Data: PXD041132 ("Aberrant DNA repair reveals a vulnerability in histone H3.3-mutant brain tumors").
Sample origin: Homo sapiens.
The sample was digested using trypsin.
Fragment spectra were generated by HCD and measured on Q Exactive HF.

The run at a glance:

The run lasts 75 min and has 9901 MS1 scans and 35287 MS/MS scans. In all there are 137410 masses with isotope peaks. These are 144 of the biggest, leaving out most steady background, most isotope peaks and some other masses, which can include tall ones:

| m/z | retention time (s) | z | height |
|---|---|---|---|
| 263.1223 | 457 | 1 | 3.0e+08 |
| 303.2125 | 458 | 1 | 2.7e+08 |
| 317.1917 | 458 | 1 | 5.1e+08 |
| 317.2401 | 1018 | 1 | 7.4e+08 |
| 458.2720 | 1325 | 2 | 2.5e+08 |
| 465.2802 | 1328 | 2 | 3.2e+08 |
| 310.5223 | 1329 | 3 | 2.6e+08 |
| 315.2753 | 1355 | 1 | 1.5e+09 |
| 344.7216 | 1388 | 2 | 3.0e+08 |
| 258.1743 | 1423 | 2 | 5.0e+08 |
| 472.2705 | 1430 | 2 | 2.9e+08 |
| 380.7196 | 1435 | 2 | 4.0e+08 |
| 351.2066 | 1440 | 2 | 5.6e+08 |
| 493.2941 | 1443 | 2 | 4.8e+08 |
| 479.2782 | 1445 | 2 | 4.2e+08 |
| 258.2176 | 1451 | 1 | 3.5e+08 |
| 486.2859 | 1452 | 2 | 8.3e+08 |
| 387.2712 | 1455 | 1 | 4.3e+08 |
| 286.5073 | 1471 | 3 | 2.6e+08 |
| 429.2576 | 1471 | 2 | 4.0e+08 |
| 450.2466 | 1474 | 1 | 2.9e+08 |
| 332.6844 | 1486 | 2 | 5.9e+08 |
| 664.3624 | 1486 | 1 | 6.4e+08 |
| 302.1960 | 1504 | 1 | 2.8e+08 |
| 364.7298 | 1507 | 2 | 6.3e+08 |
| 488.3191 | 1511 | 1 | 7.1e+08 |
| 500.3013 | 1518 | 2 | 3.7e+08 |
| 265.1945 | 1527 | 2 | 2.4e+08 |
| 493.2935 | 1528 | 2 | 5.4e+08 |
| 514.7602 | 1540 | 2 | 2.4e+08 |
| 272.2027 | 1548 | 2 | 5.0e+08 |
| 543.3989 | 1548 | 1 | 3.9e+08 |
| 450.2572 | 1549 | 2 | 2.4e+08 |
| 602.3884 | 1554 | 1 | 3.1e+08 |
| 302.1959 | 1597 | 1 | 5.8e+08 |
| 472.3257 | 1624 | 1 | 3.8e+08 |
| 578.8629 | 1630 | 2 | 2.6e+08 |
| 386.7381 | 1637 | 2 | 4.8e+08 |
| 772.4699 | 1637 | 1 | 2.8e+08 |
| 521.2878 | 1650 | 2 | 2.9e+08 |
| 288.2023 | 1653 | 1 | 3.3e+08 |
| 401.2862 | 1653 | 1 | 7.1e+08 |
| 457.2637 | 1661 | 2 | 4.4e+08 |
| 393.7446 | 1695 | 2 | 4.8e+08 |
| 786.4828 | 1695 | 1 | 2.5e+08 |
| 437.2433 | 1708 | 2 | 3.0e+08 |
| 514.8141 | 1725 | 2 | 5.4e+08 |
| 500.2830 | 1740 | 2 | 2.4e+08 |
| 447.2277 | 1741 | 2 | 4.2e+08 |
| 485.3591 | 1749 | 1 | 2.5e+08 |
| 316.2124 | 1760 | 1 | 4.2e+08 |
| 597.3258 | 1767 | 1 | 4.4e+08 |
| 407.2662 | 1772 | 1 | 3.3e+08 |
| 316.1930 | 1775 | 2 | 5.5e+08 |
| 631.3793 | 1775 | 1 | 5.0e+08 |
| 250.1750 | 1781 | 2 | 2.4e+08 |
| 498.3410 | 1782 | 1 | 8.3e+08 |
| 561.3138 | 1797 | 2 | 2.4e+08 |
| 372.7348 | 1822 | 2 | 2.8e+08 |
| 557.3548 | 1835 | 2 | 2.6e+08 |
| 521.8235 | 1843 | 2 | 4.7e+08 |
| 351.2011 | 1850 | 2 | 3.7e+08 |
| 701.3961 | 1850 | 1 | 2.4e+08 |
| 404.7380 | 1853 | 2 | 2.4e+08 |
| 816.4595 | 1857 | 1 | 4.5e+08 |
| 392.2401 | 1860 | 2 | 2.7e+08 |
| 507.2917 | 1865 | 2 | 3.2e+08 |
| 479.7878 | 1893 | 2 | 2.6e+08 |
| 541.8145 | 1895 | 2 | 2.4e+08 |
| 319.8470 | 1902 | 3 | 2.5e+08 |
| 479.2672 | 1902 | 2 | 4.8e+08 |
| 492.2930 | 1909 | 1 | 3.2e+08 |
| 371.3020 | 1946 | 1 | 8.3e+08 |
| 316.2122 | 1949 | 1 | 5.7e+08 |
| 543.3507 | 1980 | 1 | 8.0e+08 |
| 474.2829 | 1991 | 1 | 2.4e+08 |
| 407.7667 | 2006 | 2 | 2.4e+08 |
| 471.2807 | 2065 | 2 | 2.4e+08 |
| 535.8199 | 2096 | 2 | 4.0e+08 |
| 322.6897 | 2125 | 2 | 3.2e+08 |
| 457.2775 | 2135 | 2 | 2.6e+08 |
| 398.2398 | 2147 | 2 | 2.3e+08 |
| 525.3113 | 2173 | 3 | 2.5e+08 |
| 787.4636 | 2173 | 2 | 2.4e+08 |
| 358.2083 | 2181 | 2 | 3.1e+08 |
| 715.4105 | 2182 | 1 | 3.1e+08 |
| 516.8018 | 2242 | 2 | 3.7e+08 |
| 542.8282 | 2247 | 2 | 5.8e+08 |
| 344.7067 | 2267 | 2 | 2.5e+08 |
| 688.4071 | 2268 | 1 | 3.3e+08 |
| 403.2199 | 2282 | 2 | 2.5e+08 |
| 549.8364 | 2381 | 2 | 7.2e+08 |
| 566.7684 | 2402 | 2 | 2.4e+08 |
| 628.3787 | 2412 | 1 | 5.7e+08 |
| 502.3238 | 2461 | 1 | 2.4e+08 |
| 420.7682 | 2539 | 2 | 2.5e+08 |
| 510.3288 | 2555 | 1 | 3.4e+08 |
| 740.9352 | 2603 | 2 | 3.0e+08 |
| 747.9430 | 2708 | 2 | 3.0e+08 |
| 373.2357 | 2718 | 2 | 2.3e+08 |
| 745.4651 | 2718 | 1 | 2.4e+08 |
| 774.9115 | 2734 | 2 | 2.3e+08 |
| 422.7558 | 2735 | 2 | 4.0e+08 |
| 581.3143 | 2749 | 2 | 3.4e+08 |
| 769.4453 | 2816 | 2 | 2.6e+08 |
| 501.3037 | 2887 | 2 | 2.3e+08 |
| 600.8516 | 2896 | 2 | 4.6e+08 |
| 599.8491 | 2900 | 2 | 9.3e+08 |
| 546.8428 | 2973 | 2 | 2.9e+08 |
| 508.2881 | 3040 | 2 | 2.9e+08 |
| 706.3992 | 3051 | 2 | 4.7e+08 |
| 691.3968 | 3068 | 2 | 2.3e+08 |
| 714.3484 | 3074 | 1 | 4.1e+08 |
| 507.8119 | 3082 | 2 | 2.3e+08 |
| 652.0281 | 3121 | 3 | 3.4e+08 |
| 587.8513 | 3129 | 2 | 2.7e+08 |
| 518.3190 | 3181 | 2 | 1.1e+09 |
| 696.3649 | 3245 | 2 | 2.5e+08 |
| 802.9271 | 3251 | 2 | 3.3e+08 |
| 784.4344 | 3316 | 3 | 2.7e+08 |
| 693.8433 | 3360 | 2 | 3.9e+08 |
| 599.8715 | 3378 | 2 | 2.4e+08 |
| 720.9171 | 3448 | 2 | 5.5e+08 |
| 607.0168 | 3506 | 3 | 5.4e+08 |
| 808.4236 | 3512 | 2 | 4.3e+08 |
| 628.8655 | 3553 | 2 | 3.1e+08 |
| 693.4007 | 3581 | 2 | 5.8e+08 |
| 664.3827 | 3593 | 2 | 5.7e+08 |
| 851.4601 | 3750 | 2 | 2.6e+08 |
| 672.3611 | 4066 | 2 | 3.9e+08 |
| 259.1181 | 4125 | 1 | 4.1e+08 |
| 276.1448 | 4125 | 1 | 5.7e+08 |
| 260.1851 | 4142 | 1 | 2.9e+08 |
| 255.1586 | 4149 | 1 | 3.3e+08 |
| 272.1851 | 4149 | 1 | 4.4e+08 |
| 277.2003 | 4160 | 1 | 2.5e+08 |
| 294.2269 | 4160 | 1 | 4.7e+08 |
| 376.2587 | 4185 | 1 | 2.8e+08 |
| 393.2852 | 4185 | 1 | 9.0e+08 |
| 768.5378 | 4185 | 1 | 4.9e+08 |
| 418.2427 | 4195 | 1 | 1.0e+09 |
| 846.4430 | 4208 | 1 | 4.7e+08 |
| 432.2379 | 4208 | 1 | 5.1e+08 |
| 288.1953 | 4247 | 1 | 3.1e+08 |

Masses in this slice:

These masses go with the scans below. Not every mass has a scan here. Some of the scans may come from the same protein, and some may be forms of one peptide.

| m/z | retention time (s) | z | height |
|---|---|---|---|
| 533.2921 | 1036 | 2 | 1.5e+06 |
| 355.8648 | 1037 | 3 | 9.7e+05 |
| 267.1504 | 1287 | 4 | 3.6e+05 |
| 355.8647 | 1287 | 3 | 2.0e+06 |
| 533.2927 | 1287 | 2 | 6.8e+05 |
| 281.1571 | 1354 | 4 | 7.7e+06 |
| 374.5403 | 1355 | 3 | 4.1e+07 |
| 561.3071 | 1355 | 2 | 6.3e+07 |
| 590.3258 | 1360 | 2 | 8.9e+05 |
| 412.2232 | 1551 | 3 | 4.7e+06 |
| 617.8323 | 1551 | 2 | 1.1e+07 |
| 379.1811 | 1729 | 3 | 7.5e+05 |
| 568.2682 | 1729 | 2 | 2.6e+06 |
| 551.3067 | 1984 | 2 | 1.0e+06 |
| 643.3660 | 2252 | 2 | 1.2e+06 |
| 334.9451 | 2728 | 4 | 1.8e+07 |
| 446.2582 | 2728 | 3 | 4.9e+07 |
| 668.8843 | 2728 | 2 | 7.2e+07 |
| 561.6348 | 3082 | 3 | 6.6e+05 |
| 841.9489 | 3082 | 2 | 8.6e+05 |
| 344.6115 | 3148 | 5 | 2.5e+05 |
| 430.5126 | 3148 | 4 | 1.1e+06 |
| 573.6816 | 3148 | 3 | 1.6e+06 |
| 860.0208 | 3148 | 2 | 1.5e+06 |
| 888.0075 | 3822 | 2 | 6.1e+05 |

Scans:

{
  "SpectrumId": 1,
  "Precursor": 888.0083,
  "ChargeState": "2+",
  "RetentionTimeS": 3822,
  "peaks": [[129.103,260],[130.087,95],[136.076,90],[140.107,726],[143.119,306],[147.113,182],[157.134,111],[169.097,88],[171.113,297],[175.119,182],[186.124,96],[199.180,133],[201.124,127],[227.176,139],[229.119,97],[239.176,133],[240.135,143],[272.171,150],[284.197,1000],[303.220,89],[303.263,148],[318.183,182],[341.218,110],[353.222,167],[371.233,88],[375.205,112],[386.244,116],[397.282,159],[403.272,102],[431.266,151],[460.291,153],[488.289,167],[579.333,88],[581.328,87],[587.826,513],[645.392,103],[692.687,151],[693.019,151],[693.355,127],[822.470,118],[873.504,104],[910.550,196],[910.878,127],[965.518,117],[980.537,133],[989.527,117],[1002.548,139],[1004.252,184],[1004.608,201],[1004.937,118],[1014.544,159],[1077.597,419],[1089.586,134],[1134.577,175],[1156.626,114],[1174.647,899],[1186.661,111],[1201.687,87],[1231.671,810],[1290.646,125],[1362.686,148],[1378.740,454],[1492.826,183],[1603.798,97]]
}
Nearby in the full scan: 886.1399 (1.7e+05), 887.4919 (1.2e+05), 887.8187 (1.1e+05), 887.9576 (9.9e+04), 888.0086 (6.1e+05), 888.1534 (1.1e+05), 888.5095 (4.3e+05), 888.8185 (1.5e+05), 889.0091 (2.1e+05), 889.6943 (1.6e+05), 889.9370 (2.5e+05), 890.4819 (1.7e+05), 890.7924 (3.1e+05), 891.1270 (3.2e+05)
Suggested sequence: GILLFGPPGTGK[Propionyl]SYLAK
Certainty: good
Peaks accounted for: 129.10 y1-H2O | 130.09 y1-NH3 | 136.08 imm Y | 143.12 a2 | 147.11 y1 | 171.11 b2 | 199.18 internal IL-CO | 201.12 y2-NH3 | 227.18 internal IL | 284.20 b3 | 318.18 internal LFG | 397.28 b4 | 431.27 internal LLFG | 581.33 y5 | 587.83 y11++ | 822.47 y7 | 980.54 y9 | 1077.60 y10 | 1156.63 y11-H2O | 1174.65 y11 | 1231.67 y12 | 1378.74 y13

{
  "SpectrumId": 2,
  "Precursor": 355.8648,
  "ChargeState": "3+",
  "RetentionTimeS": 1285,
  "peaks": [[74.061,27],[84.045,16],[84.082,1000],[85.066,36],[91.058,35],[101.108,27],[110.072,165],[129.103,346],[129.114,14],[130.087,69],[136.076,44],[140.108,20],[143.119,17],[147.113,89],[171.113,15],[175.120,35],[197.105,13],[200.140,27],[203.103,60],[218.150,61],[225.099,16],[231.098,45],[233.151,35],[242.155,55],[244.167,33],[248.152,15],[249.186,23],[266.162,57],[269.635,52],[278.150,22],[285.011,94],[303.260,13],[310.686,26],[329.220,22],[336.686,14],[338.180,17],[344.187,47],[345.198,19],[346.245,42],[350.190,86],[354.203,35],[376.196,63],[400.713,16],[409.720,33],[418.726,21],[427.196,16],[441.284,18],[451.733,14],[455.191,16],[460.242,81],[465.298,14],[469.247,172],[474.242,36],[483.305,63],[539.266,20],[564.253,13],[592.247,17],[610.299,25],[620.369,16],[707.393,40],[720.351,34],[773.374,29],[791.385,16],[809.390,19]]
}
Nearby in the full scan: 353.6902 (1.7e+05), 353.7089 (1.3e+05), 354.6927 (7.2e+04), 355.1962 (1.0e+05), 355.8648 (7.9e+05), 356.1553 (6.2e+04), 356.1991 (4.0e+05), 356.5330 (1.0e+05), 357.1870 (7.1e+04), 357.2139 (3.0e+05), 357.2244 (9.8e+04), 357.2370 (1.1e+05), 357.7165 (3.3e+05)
Suggested sequence: KTESHHKAK
Certainty: firm
Peaks accounted for: 74.06 y1++ | 84.05 imm E-H2O | 84.08 imm K-NH3 | 101.11 a1 | 110.07 imm H | 129.10 y1-H2O | 130.09 y1-NH3 | 147.11 y1 | 200.14 y2-H2O | 218.15 y2 | 242.16 y4++ | 310.69 y5++ | 329.22 y3-NH3 | 345.20 y6-H2O++ | 346.25 y3 | 350.19 precursor-NH3+++ | 354.20 y6++ | 409.72 y7-H2O++ | 418.73 y7++ | 451.73 b8-NH3++ | 455.19 internal TESH | 460.24 b8++ | 465.30 y4-H2O | 469.25 y8++ | 483.31 y4 | 620.37 y5 | 707.39 y6 | 720.35 b6

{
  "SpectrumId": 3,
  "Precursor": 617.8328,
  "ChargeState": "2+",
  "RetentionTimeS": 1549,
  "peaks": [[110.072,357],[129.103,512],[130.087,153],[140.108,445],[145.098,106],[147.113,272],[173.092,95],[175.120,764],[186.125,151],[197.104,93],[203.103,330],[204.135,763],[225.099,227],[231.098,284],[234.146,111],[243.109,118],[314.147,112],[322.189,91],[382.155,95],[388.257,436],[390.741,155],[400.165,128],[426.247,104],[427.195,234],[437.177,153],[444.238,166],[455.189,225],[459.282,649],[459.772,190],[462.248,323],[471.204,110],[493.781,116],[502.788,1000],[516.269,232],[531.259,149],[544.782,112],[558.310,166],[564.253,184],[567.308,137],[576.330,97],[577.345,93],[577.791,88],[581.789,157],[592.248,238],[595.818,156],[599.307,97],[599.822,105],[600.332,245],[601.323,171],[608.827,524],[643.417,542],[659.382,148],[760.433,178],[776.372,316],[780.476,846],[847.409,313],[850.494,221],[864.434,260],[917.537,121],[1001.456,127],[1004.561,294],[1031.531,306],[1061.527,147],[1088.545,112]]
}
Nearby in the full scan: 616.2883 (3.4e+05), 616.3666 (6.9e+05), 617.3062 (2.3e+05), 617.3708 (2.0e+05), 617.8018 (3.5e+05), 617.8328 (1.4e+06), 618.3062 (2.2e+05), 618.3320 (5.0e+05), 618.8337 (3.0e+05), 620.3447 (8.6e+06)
Suggested sequence: TESHHK[Propionyl]AK[Propionyl]GK
Certainty: good
Peaks accounted for: 110.07 imm H | 129.10 y1-H2O | 130.09 y1-NH3 | 147.11 y1 | 186.13 y2-H2O | 197.10 internal SH-CO | 203.10 a2 | 204.14 y2 | 225.10 internal SH | 231.10 b2 | 322.19 internal HK[Propionyl] | 388.26 y3 | 390.74 y6++ | 427.20 a4 | 437.18 b4-H2O | 455.19 b4 | 493.78 y8-H2O++ | 502.79 y8++ | 516.27 b8++ | 544.78 b9++ | 564.25 a5 | 567.31 y9++ | 577.35 internal HK[Propionyl]AK[Propionyl] | 592.25 b5 | 608.83 precursor-H2O++ | 643.42 y5 | 776.37 b6 | 780.48 y6 | 847.41 b7 | 917.54 y7 | 1004.56 y8 | 1031.53 b8 | 1088.55 b9

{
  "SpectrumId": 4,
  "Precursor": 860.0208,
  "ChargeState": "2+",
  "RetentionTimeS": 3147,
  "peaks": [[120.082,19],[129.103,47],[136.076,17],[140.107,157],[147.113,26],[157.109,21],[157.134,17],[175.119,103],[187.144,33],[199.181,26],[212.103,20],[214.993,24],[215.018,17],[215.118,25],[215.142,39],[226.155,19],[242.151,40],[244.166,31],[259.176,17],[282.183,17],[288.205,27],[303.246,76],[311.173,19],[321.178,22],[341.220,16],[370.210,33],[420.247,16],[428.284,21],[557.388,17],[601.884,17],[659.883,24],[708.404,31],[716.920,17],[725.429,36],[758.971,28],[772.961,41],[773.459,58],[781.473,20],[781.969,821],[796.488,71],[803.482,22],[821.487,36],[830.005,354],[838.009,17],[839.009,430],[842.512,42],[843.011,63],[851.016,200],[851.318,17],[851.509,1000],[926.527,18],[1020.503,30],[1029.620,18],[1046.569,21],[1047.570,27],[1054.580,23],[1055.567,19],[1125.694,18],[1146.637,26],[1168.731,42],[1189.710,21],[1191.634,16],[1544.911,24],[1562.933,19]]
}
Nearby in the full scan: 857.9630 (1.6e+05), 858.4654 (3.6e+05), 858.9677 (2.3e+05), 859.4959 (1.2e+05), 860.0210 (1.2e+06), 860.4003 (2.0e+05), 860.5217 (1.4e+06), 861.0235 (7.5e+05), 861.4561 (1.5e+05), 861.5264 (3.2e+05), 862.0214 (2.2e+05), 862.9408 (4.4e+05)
Suggested sequence: AGLQFPVGRVHRLLR
Certainty: firm
Peaks accounted for: 120.08 imm F | 157.11 y1-H2O | 175.12 y1 | 242.15 b3 | 288.21 y2 | 370.21 b4 | 557.39 y4 | 601.88 y10++ | 659.88 b12++ | 772.96 b14++ | 773.46 b14++ isotope | 851.02 precursor-H2O++ | 851.51 precursor-NH3++ | 926.53 b9 | 1544.91 b14

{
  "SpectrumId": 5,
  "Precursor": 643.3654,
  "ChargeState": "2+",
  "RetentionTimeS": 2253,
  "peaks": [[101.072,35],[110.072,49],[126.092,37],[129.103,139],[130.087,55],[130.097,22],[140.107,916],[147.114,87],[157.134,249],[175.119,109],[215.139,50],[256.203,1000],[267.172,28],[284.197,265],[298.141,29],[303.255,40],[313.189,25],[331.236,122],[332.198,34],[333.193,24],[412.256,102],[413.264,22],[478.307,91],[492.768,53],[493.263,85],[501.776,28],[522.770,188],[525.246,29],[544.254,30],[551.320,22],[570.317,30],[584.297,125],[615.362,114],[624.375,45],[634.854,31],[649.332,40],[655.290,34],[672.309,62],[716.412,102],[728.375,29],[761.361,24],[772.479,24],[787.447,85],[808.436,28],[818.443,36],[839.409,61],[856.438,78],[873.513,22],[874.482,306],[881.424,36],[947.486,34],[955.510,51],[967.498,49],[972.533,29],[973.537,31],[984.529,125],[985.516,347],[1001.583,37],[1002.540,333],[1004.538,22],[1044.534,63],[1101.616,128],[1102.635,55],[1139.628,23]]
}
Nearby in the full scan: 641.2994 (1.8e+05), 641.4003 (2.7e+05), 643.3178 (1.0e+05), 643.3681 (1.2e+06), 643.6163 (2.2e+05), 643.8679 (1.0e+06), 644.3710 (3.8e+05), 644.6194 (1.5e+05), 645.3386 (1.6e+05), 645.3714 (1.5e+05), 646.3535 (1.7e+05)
Suggested sequence: K[Propionyl]VQSATHFK[Propionyl]K
Certainty: good
Peaks accounted for: 101.07 imm Q | 110.07 imm H | 129.10 y1-H2O | 130.09 y1-NH3 | 147.11 y1 | 157.13 a1 | 256.20 a2 | 267.17 b2-NH3 | 284.20 b2 | 331.24 y2 | 332.20 internal FK[Propionyl] | 412.26 b3 | 478.31 y3 | 492.77 y8-H2O++ | 493.26 y8-NH3++ | 501.78 y8++ | 615.36 y4 | 634.85 precursor-NH3++ | 716.41 y5 | 787.45 y6 | 808.44 b7 | 874.48 y7 | 955.51 b8 | 984.53 y8-H2O | 985.52 y8-NH3 | 1002.54 y8 | 1101.62 y9 | 1139.63 b9

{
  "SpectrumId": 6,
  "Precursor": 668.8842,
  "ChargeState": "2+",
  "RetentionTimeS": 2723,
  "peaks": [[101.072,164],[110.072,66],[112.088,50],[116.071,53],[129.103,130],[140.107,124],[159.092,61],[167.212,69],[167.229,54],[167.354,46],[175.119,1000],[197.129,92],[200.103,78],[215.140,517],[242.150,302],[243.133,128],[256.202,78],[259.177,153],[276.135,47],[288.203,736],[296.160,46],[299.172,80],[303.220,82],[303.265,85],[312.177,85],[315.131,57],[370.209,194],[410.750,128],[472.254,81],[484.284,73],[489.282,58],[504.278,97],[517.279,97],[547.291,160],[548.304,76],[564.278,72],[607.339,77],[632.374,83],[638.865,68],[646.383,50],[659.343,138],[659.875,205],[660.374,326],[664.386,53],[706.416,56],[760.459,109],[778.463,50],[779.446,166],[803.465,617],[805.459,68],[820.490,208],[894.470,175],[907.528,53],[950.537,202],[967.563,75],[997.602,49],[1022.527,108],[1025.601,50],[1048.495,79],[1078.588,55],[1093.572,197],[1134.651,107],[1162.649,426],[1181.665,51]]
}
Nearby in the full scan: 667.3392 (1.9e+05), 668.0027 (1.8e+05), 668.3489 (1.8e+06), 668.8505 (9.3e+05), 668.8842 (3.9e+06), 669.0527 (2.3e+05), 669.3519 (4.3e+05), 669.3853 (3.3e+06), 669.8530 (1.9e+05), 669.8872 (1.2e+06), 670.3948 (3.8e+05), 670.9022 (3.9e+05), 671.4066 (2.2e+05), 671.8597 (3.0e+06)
Compared with scan 4, the neutral mass is about 382.27 Da lighter. Recurring here: scan 4's b3, b4 and y1. Shifted by that mass, divided by the ion's charge: that scan's b14 to 1162.65 (b11 here), y10++ to 410.75 (y7++ here).
Suggested sequence: AGLQFPVGRVHR
Certainty: good
Peaks accounted for: 101.07 a2 | 110.07 imm H | 112.09 imm R-NH3 | 175.12 y1 | 197.13 internal PV | 242.15 b3 | 276.14 internal QF | 299.17 internal GLQ | 312.18 y2 | 370.21 b4 | 410.75 y7++ | 472.25 internal QFPV | 484.28 y8++ | 489.28 a5 | 517.28 b5 | 607.34 y5-NH3 | 646.38 internal PVGRVH | 659.88 precursor-H2O++ | 660.37 precursor-NH3++ | 706.42 y6-NH3 | 803.47 y7-NH3 | 820.49 y7 | 950.54 y8-NH3 | 967.56 y8 | 1078.59 y9-NH3 | 1134.65 a11 | 1162.65 b11
Likely co-fragmented peptide: EIAQDFKTDLR, 2+, precursor 668.35. Ions: 243.13 b2 | 288.20 y2 | 504.28 y4 | 632.37 y5 | 779.45 y6 | 894.47 y7 | 1022.53 y8 | 1048.50 b9 | 1093.57 y9

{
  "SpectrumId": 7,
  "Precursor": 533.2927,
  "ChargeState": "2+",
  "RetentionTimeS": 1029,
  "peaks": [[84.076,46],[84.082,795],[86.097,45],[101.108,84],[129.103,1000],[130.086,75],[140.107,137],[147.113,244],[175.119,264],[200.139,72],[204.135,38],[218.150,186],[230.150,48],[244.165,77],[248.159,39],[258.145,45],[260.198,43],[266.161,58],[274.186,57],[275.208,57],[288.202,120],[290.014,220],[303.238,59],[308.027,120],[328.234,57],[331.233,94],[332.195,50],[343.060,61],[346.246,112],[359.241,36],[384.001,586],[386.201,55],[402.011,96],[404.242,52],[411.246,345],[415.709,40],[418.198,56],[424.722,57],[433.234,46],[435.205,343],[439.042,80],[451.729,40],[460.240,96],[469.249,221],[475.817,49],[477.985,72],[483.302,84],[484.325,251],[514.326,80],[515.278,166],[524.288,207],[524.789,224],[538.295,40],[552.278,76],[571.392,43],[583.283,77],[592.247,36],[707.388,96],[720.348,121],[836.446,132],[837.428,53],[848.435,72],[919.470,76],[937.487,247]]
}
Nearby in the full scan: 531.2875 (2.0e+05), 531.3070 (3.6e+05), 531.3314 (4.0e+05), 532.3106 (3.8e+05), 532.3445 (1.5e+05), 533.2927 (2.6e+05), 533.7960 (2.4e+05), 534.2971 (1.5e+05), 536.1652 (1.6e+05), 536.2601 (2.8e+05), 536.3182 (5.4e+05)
The same neutral mass as scan 2, at another charge, but 4 min earlier. Recurring here: scan 2's b6, b8++, y1, y2, y3, y4, y6 and y8++.
Suggested sequence: KTESHHKAK
Certainty: firm
Peaks accounted for: 84.08 imm K-NH3 | 101.11 a1 | 129.10 y1-H2O | 130.09 y1-NH3 | 147.11 y1 | 200.14 y2-H2O | 218.15 y2 | 230.15 b2 | 328.23 y3-H2O | 346.25 y3 | 415.71 b7-H2O++ | 424.72 b7++ | 451.73 b8-NH3++ | 460.24 b8++ | 469.25 y8++ | 483.30 y4 | 524.29 precursor-H2O++ | 524.79 precursor-NH3++ | 583.28 b5 | 707.39 y6 | 720.35 b6 | 836.45 y7 | 848.44 b7 | 919.47 b8 | 937.49 y8

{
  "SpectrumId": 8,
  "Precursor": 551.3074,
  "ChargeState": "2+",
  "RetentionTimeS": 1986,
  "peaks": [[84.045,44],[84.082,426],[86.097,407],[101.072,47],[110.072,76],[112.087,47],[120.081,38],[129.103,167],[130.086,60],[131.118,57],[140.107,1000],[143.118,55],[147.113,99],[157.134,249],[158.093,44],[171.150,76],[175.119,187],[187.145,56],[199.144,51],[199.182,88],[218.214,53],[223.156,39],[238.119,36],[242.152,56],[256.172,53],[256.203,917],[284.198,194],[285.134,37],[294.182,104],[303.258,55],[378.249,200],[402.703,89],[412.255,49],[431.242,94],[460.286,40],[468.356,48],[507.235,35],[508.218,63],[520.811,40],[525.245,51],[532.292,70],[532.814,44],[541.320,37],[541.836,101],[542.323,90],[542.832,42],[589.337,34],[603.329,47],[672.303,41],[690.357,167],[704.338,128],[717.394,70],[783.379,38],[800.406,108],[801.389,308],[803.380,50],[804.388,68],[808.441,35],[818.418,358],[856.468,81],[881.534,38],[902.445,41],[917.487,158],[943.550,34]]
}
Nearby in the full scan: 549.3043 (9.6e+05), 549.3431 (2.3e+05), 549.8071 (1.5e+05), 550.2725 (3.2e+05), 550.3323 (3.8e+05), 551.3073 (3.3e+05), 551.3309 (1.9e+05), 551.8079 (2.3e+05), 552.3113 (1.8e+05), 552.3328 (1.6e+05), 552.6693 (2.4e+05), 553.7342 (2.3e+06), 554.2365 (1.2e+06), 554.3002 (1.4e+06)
Relative to scan 5, this peptide measures about 184.12 Da lighter. Shared peaks include that scan's b2, b3, b7 and y1. Moved by the same mass: scan 5's y3 to 294.18 (y2 here), y4 to 431.24 (y3 here), y5 to 532.29 (y4 here), y6 to 603.33 (y5 here), y7 to 690.36 (y6 here).
Suggested sequence: K[Propionyl]VQSATHFK
Certainty: good
Peaks accounted for: 84.05 imm Q-NH3 | 84.08 imm K-NH3 | 101.07 imm Q | 110.07 imm H | 120.08 imm F | 129.10 y1-H2O | 130.09 y1-NH3 | 147.11 y1 | 157.13 a1 | 256.20 a2 | 284.20 b2 | 285.13 internal HF | 294.18 y2 | 412.26 b3 | 431.24 y3 | 532.29 y4 | 603.33 y5 | 690.36 y6 | 800.41 y7-H2O | 801.39 y7-NH3 | 808.44 b7 | 818.42 y7 | 917.49 y8

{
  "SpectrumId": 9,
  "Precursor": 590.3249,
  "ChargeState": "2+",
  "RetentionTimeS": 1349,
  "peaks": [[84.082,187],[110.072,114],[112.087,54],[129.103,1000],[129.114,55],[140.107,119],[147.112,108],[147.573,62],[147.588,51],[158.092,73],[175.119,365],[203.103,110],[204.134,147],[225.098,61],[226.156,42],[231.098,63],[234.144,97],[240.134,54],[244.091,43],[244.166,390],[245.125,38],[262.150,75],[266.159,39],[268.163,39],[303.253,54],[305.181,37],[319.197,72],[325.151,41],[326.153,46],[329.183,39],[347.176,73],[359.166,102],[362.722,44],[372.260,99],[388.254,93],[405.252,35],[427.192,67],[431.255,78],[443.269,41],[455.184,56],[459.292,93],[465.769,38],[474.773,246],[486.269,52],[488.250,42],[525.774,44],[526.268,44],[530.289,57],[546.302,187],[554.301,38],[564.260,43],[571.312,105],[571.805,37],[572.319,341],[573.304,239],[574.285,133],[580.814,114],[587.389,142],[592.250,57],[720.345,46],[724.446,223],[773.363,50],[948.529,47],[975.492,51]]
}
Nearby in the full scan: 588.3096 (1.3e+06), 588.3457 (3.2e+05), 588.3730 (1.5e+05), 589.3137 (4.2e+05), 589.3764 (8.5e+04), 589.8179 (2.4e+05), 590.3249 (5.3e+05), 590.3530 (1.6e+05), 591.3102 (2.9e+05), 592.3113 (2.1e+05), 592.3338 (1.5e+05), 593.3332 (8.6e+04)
Suggested sequence: TESHHKAK[Propionyl]GK via the M+1 peak
Certainty: good
Peaks accounted for: 84.08 imm K-NH3 | 110.07 imm H | 129.10 y1-H2O | 147.11 y1 | 203.10 a2 | 204.13 y2 | 231.10 b2 | 362.72 y6++ | 388.25 y3 | 427.19 a4 | 431.26 y7++ | 455.18 b4 | 459.29 y4 | 465.77 y8-H2O++ | 474.77 y8++ | 488.25 b8++ | 530.29 y9-H2O++ | 580.81 precursor-H2O++ | 587.39 y5 | 592.25 b5 | 720.35 b6 | 724.45 y6 | 773.36 b7-H2O | 948.53 y8 | 975.49 b8

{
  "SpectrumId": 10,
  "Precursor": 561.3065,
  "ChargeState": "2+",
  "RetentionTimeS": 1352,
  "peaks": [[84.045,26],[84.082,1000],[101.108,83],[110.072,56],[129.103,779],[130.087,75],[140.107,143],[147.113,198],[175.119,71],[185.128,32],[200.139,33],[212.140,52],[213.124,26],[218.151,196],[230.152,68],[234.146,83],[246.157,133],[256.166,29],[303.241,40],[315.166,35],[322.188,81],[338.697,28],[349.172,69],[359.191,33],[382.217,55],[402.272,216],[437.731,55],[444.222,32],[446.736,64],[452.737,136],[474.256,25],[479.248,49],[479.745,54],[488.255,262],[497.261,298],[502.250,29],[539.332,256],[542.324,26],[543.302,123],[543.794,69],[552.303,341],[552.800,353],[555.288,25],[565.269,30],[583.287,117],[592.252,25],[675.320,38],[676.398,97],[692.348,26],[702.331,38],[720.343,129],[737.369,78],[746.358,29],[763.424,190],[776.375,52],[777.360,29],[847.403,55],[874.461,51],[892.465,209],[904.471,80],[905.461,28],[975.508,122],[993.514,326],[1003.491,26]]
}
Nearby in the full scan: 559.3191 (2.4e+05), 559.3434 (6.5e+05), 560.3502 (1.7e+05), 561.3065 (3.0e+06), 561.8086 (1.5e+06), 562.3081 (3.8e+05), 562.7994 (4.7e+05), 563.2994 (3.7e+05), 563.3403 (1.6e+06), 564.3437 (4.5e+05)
Relative to scan 2, this peptide measures about 56.03 Da heavier. Shared peaks include scan 2's b6, y1 and y2. Shifted by that mass, divided by the ion's charge: scan 2's b8++ to 488.26, y3 to 402.27, y4 to 539.33, y5 to 676.40, y5++ to 338.70.
Suggested sequence: KTESHHK[Propionyl]AK
Certainty: good
Peaks accounted for: 84.05 imm E-H2O | 84.08 imm K-NH3 | 101.11 a1 | 110.07 imm H | 129.10 y1-H2O | 130.09 y1-NH3 | 147.11 y1 | 200.14 y2-H2O | 212.14 b2-H2O | 213.12 b2-NH3 | 218.15 y2 | 230.15 b2 | 256.17 internal K[Propionyl]A | 322.19 internal HK[Propionyl] | 338.70 y5++ | 359.19 b3 | 382.22 y6++ | 402.27 y3 | 437.73 y7-H2O++ | 444.22 b7-NH3++ | 446.74 y7++ | 452.74 b7++ | 479.25 b8-H2O++ | 479.75 b8-NH3++ | 488.26 b8++ | 497.26 y8++ | 539.33 y4 | 552.30 precursor-H2O++ | 552.80 precursor-NH3++ | 555.29 a5 | 565.27 b5-H2O | 583.29 b5 | 676.40 y5 | 692.35 a6 | 702.33 b6-H2O | 720.34 b6 | 763.42 y6 | 874.46 y7-H2O | 892.47 y7 | 904.47 b7 | 975.51 b8 | 993.51 y8

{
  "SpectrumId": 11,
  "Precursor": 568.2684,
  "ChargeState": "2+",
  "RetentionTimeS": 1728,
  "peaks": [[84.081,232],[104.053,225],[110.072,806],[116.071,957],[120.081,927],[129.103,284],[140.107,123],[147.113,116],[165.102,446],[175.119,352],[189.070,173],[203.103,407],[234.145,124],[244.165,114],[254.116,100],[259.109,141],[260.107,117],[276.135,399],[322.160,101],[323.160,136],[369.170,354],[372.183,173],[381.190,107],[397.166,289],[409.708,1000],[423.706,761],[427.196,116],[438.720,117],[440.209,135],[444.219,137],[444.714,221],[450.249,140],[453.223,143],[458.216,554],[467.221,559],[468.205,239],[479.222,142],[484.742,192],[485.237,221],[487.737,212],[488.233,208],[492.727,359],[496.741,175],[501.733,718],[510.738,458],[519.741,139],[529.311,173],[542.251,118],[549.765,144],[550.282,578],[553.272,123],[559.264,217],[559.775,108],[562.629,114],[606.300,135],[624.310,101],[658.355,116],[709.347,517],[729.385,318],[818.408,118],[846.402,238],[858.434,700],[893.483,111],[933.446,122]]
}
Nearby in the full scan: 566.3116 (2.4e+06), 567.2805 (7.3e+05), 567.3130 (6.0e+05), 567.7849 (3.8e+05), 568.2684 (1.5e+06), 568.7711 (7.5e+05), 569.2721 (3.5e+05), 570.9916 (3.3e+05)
Suggested sequence: MGAHAGK[Propionyl]HSSP
Certainty: good
Peaks accounted for: 104.05 imm M | 110.07 imm H | 116.07 y1 | 189.07 b2 | 203.10 y2 | 260.11 b3 | 369.17 a4 | 397.17 b4 | 423.71 b8++ | 427.20 y4 | 438.72 y8++ | 440.21 a5 | 450.25 internal HAGK[Propionyl] | 458.22 b9-H2O++ | 467.22 b9++ | 468.21 b5 | 501.73 b10-H2O++ | 510.74 b10++ | 559.26 precursor-H2O++ | 709.35 b7 | 818.41 a8 | 846.40 b8 | 933.45 b9

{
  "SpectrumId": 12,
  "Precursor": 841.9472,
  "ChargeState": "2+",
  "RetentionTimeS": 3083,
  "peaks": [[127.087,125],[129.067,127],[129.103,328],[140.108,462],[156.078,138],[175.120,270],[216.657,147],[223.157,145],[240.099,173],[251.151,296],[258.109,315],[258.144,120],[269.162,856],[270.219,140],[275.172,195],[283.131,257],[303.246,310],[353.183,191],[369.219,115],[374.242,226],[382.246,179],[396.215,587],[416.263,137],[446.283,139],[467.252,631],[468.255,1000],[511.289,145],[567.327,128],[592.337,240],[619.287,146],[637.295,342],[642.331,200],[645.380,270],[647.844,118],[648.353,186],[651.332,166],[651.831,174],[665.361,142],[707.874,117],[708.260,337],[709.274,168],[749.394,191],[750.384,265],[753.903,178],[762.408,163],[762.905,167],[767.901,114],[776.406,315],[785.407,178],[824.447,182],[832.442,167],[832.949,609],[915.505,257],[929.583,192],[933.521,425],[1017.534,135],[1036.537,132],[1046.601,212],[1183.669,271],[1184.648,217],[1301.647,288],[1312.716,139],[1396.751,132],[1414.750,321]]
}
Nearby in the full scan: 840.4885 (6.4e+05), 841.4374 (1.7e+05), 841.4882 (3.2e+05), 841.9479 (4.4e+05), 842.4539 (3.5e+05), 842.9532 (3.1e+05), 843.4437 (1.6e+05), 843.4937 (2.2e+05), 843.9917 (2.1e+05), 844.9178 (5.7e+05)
Suggested sequence: EQLEHIK[Propionyl]THELHL
Certainty: good
Peaks accounted for: 240.10 b2-H2O | 251.15 y2-H2O | 258.11 b2 | 269.16 y2 | 353.18 b3-H2O | 382.25 y3 | 511.29 y4 | 592.34 y9++ | 619.29 b5-H2O | 637.30 b5 | 642.33 b10-H2O++ | 647.84 y10-H2O++ | 648.35 y5 | 651.33 b10++ | 651.83 b10++ isotope | 707.87 b11++ | 749.39 y6 | 750.38 b6 | 767.90 b12-NH3++ | 776.41 b12++ | 832.95 precursor-H2O++ | 915.51 y7-H2O | 933.52 y7 | 1017.53 b8-H2O | 1046.60 y8 | 1183.67 y9 | 1301.65 b10 | 1312.72 y10 | 1396.75 b11-H2O | 1414.75 b11

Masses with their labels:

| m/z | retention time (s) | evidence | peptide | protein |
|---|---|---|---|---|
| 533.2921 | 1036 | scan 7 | KTESHHKAK | H2AC7 (or a close relative) |
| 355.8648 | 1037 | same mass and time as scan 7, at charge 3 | KTESHHKAK | H2AC7 (or a close relative) |
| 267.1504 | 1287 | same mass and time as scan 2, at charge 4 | KTESHHKAK | H2AC7 (or a close relative) |
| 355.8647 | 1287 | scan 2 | KTESHHKAK | H2AC7 (or a close relative) |
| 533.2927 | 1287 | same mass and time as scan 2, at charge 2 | KTESHHKAK | H2AC7 (or a close relative) |
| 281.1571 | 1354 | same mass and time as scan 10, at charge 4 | KTESHHK[Propionyl]AK | H2AC7 (or a close relative) |
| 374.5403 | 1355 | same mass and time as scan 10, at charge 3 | KTESHHK[Propionyl]AK | H2AC7 (or a close relative) |
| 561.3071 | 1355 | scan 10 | KTESHHK[Propionyl]AK | H2AC7 (or a close relative) |
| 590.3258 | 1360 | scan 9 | TESHHKAK[Propionyl]GK via the M+1 peak | H2AC7 (or a close relative) |
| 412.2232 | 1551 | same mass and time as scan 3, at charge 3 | TESHHK[Propionyl]AK[Propionyl]GK | H2AC7 (or a close relative) |
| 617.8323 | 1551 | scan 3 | TESHHK[Propionyl]AK[Propionyl]GK | H2AC7 (or a close relative) |
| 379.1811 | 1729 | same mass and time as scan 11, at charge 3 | MGAHAGK[Propionyl]HSSP | RBM22 |
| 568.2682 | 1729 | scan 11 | MGAHAGK[Propionyl]HSSP | RBM22 |
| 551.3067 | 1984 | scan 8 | K[Propionyl]VQSATHFK | VPS4A (or a close relative) |
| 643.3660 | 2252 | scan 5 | K[Propionyl]VQSATHFK[Propionyl]K | VPS4A (or a close relative) |
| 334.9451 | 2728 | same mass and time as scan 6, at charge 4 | AGLQFPVGRVHR | H2AC7 (or a close relative) |
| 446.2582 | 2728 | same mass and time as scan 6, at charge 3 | AGLQFPVGRVHR | H2AC7 (or a close relative) |
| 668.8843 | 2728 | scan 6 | AGLQFPVGRVHR | H2AC7 (or a close relative) |
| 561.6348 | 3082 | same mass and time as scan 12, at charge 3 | EQLEHIK[Propionyl]THELHL | CSK |
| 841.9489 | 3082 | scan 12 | EQLEHIK[Propionyl]THELHL | CSK |
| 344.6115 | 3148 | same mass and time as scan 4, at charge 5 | AGLQFPVGRVHRLLR | H2AC7 (or a close relative) |
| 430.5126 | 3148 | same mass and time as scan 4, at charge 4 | AGLQFPVGRVHRLLR | H2AC7 (or a close relative) |
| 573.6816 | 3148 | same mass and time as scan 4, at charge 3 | AGLQFPVGRVHRLLR | H2AC7 (or a close relative) |
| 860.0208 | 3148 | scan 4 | AGLQFPVGRVHRLLR | H2AC7 (or a close relative) |
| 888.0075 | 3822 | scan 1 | GILLFGPPGTGK[Propionyl]SYLAK | VPS4A (or a close relative) |

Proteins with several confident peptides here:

- Scans 1, 5 and 8: 3 peptides of Vacuolar protein sorting-associated protein 4A (VPS4A, Q9UN37). These scans cover residues 162-178 and 348-357 of its 437 residues. Each could also come from a close relative.
- Scans 2, 3, 4, 6, 7, 9 and 10: 4 peptides of Histone H2A type 1-D (H2AC7, P20671). These scans cover residues 22-36 and 120-130 of its 130 residues. Each could also come from a close relative.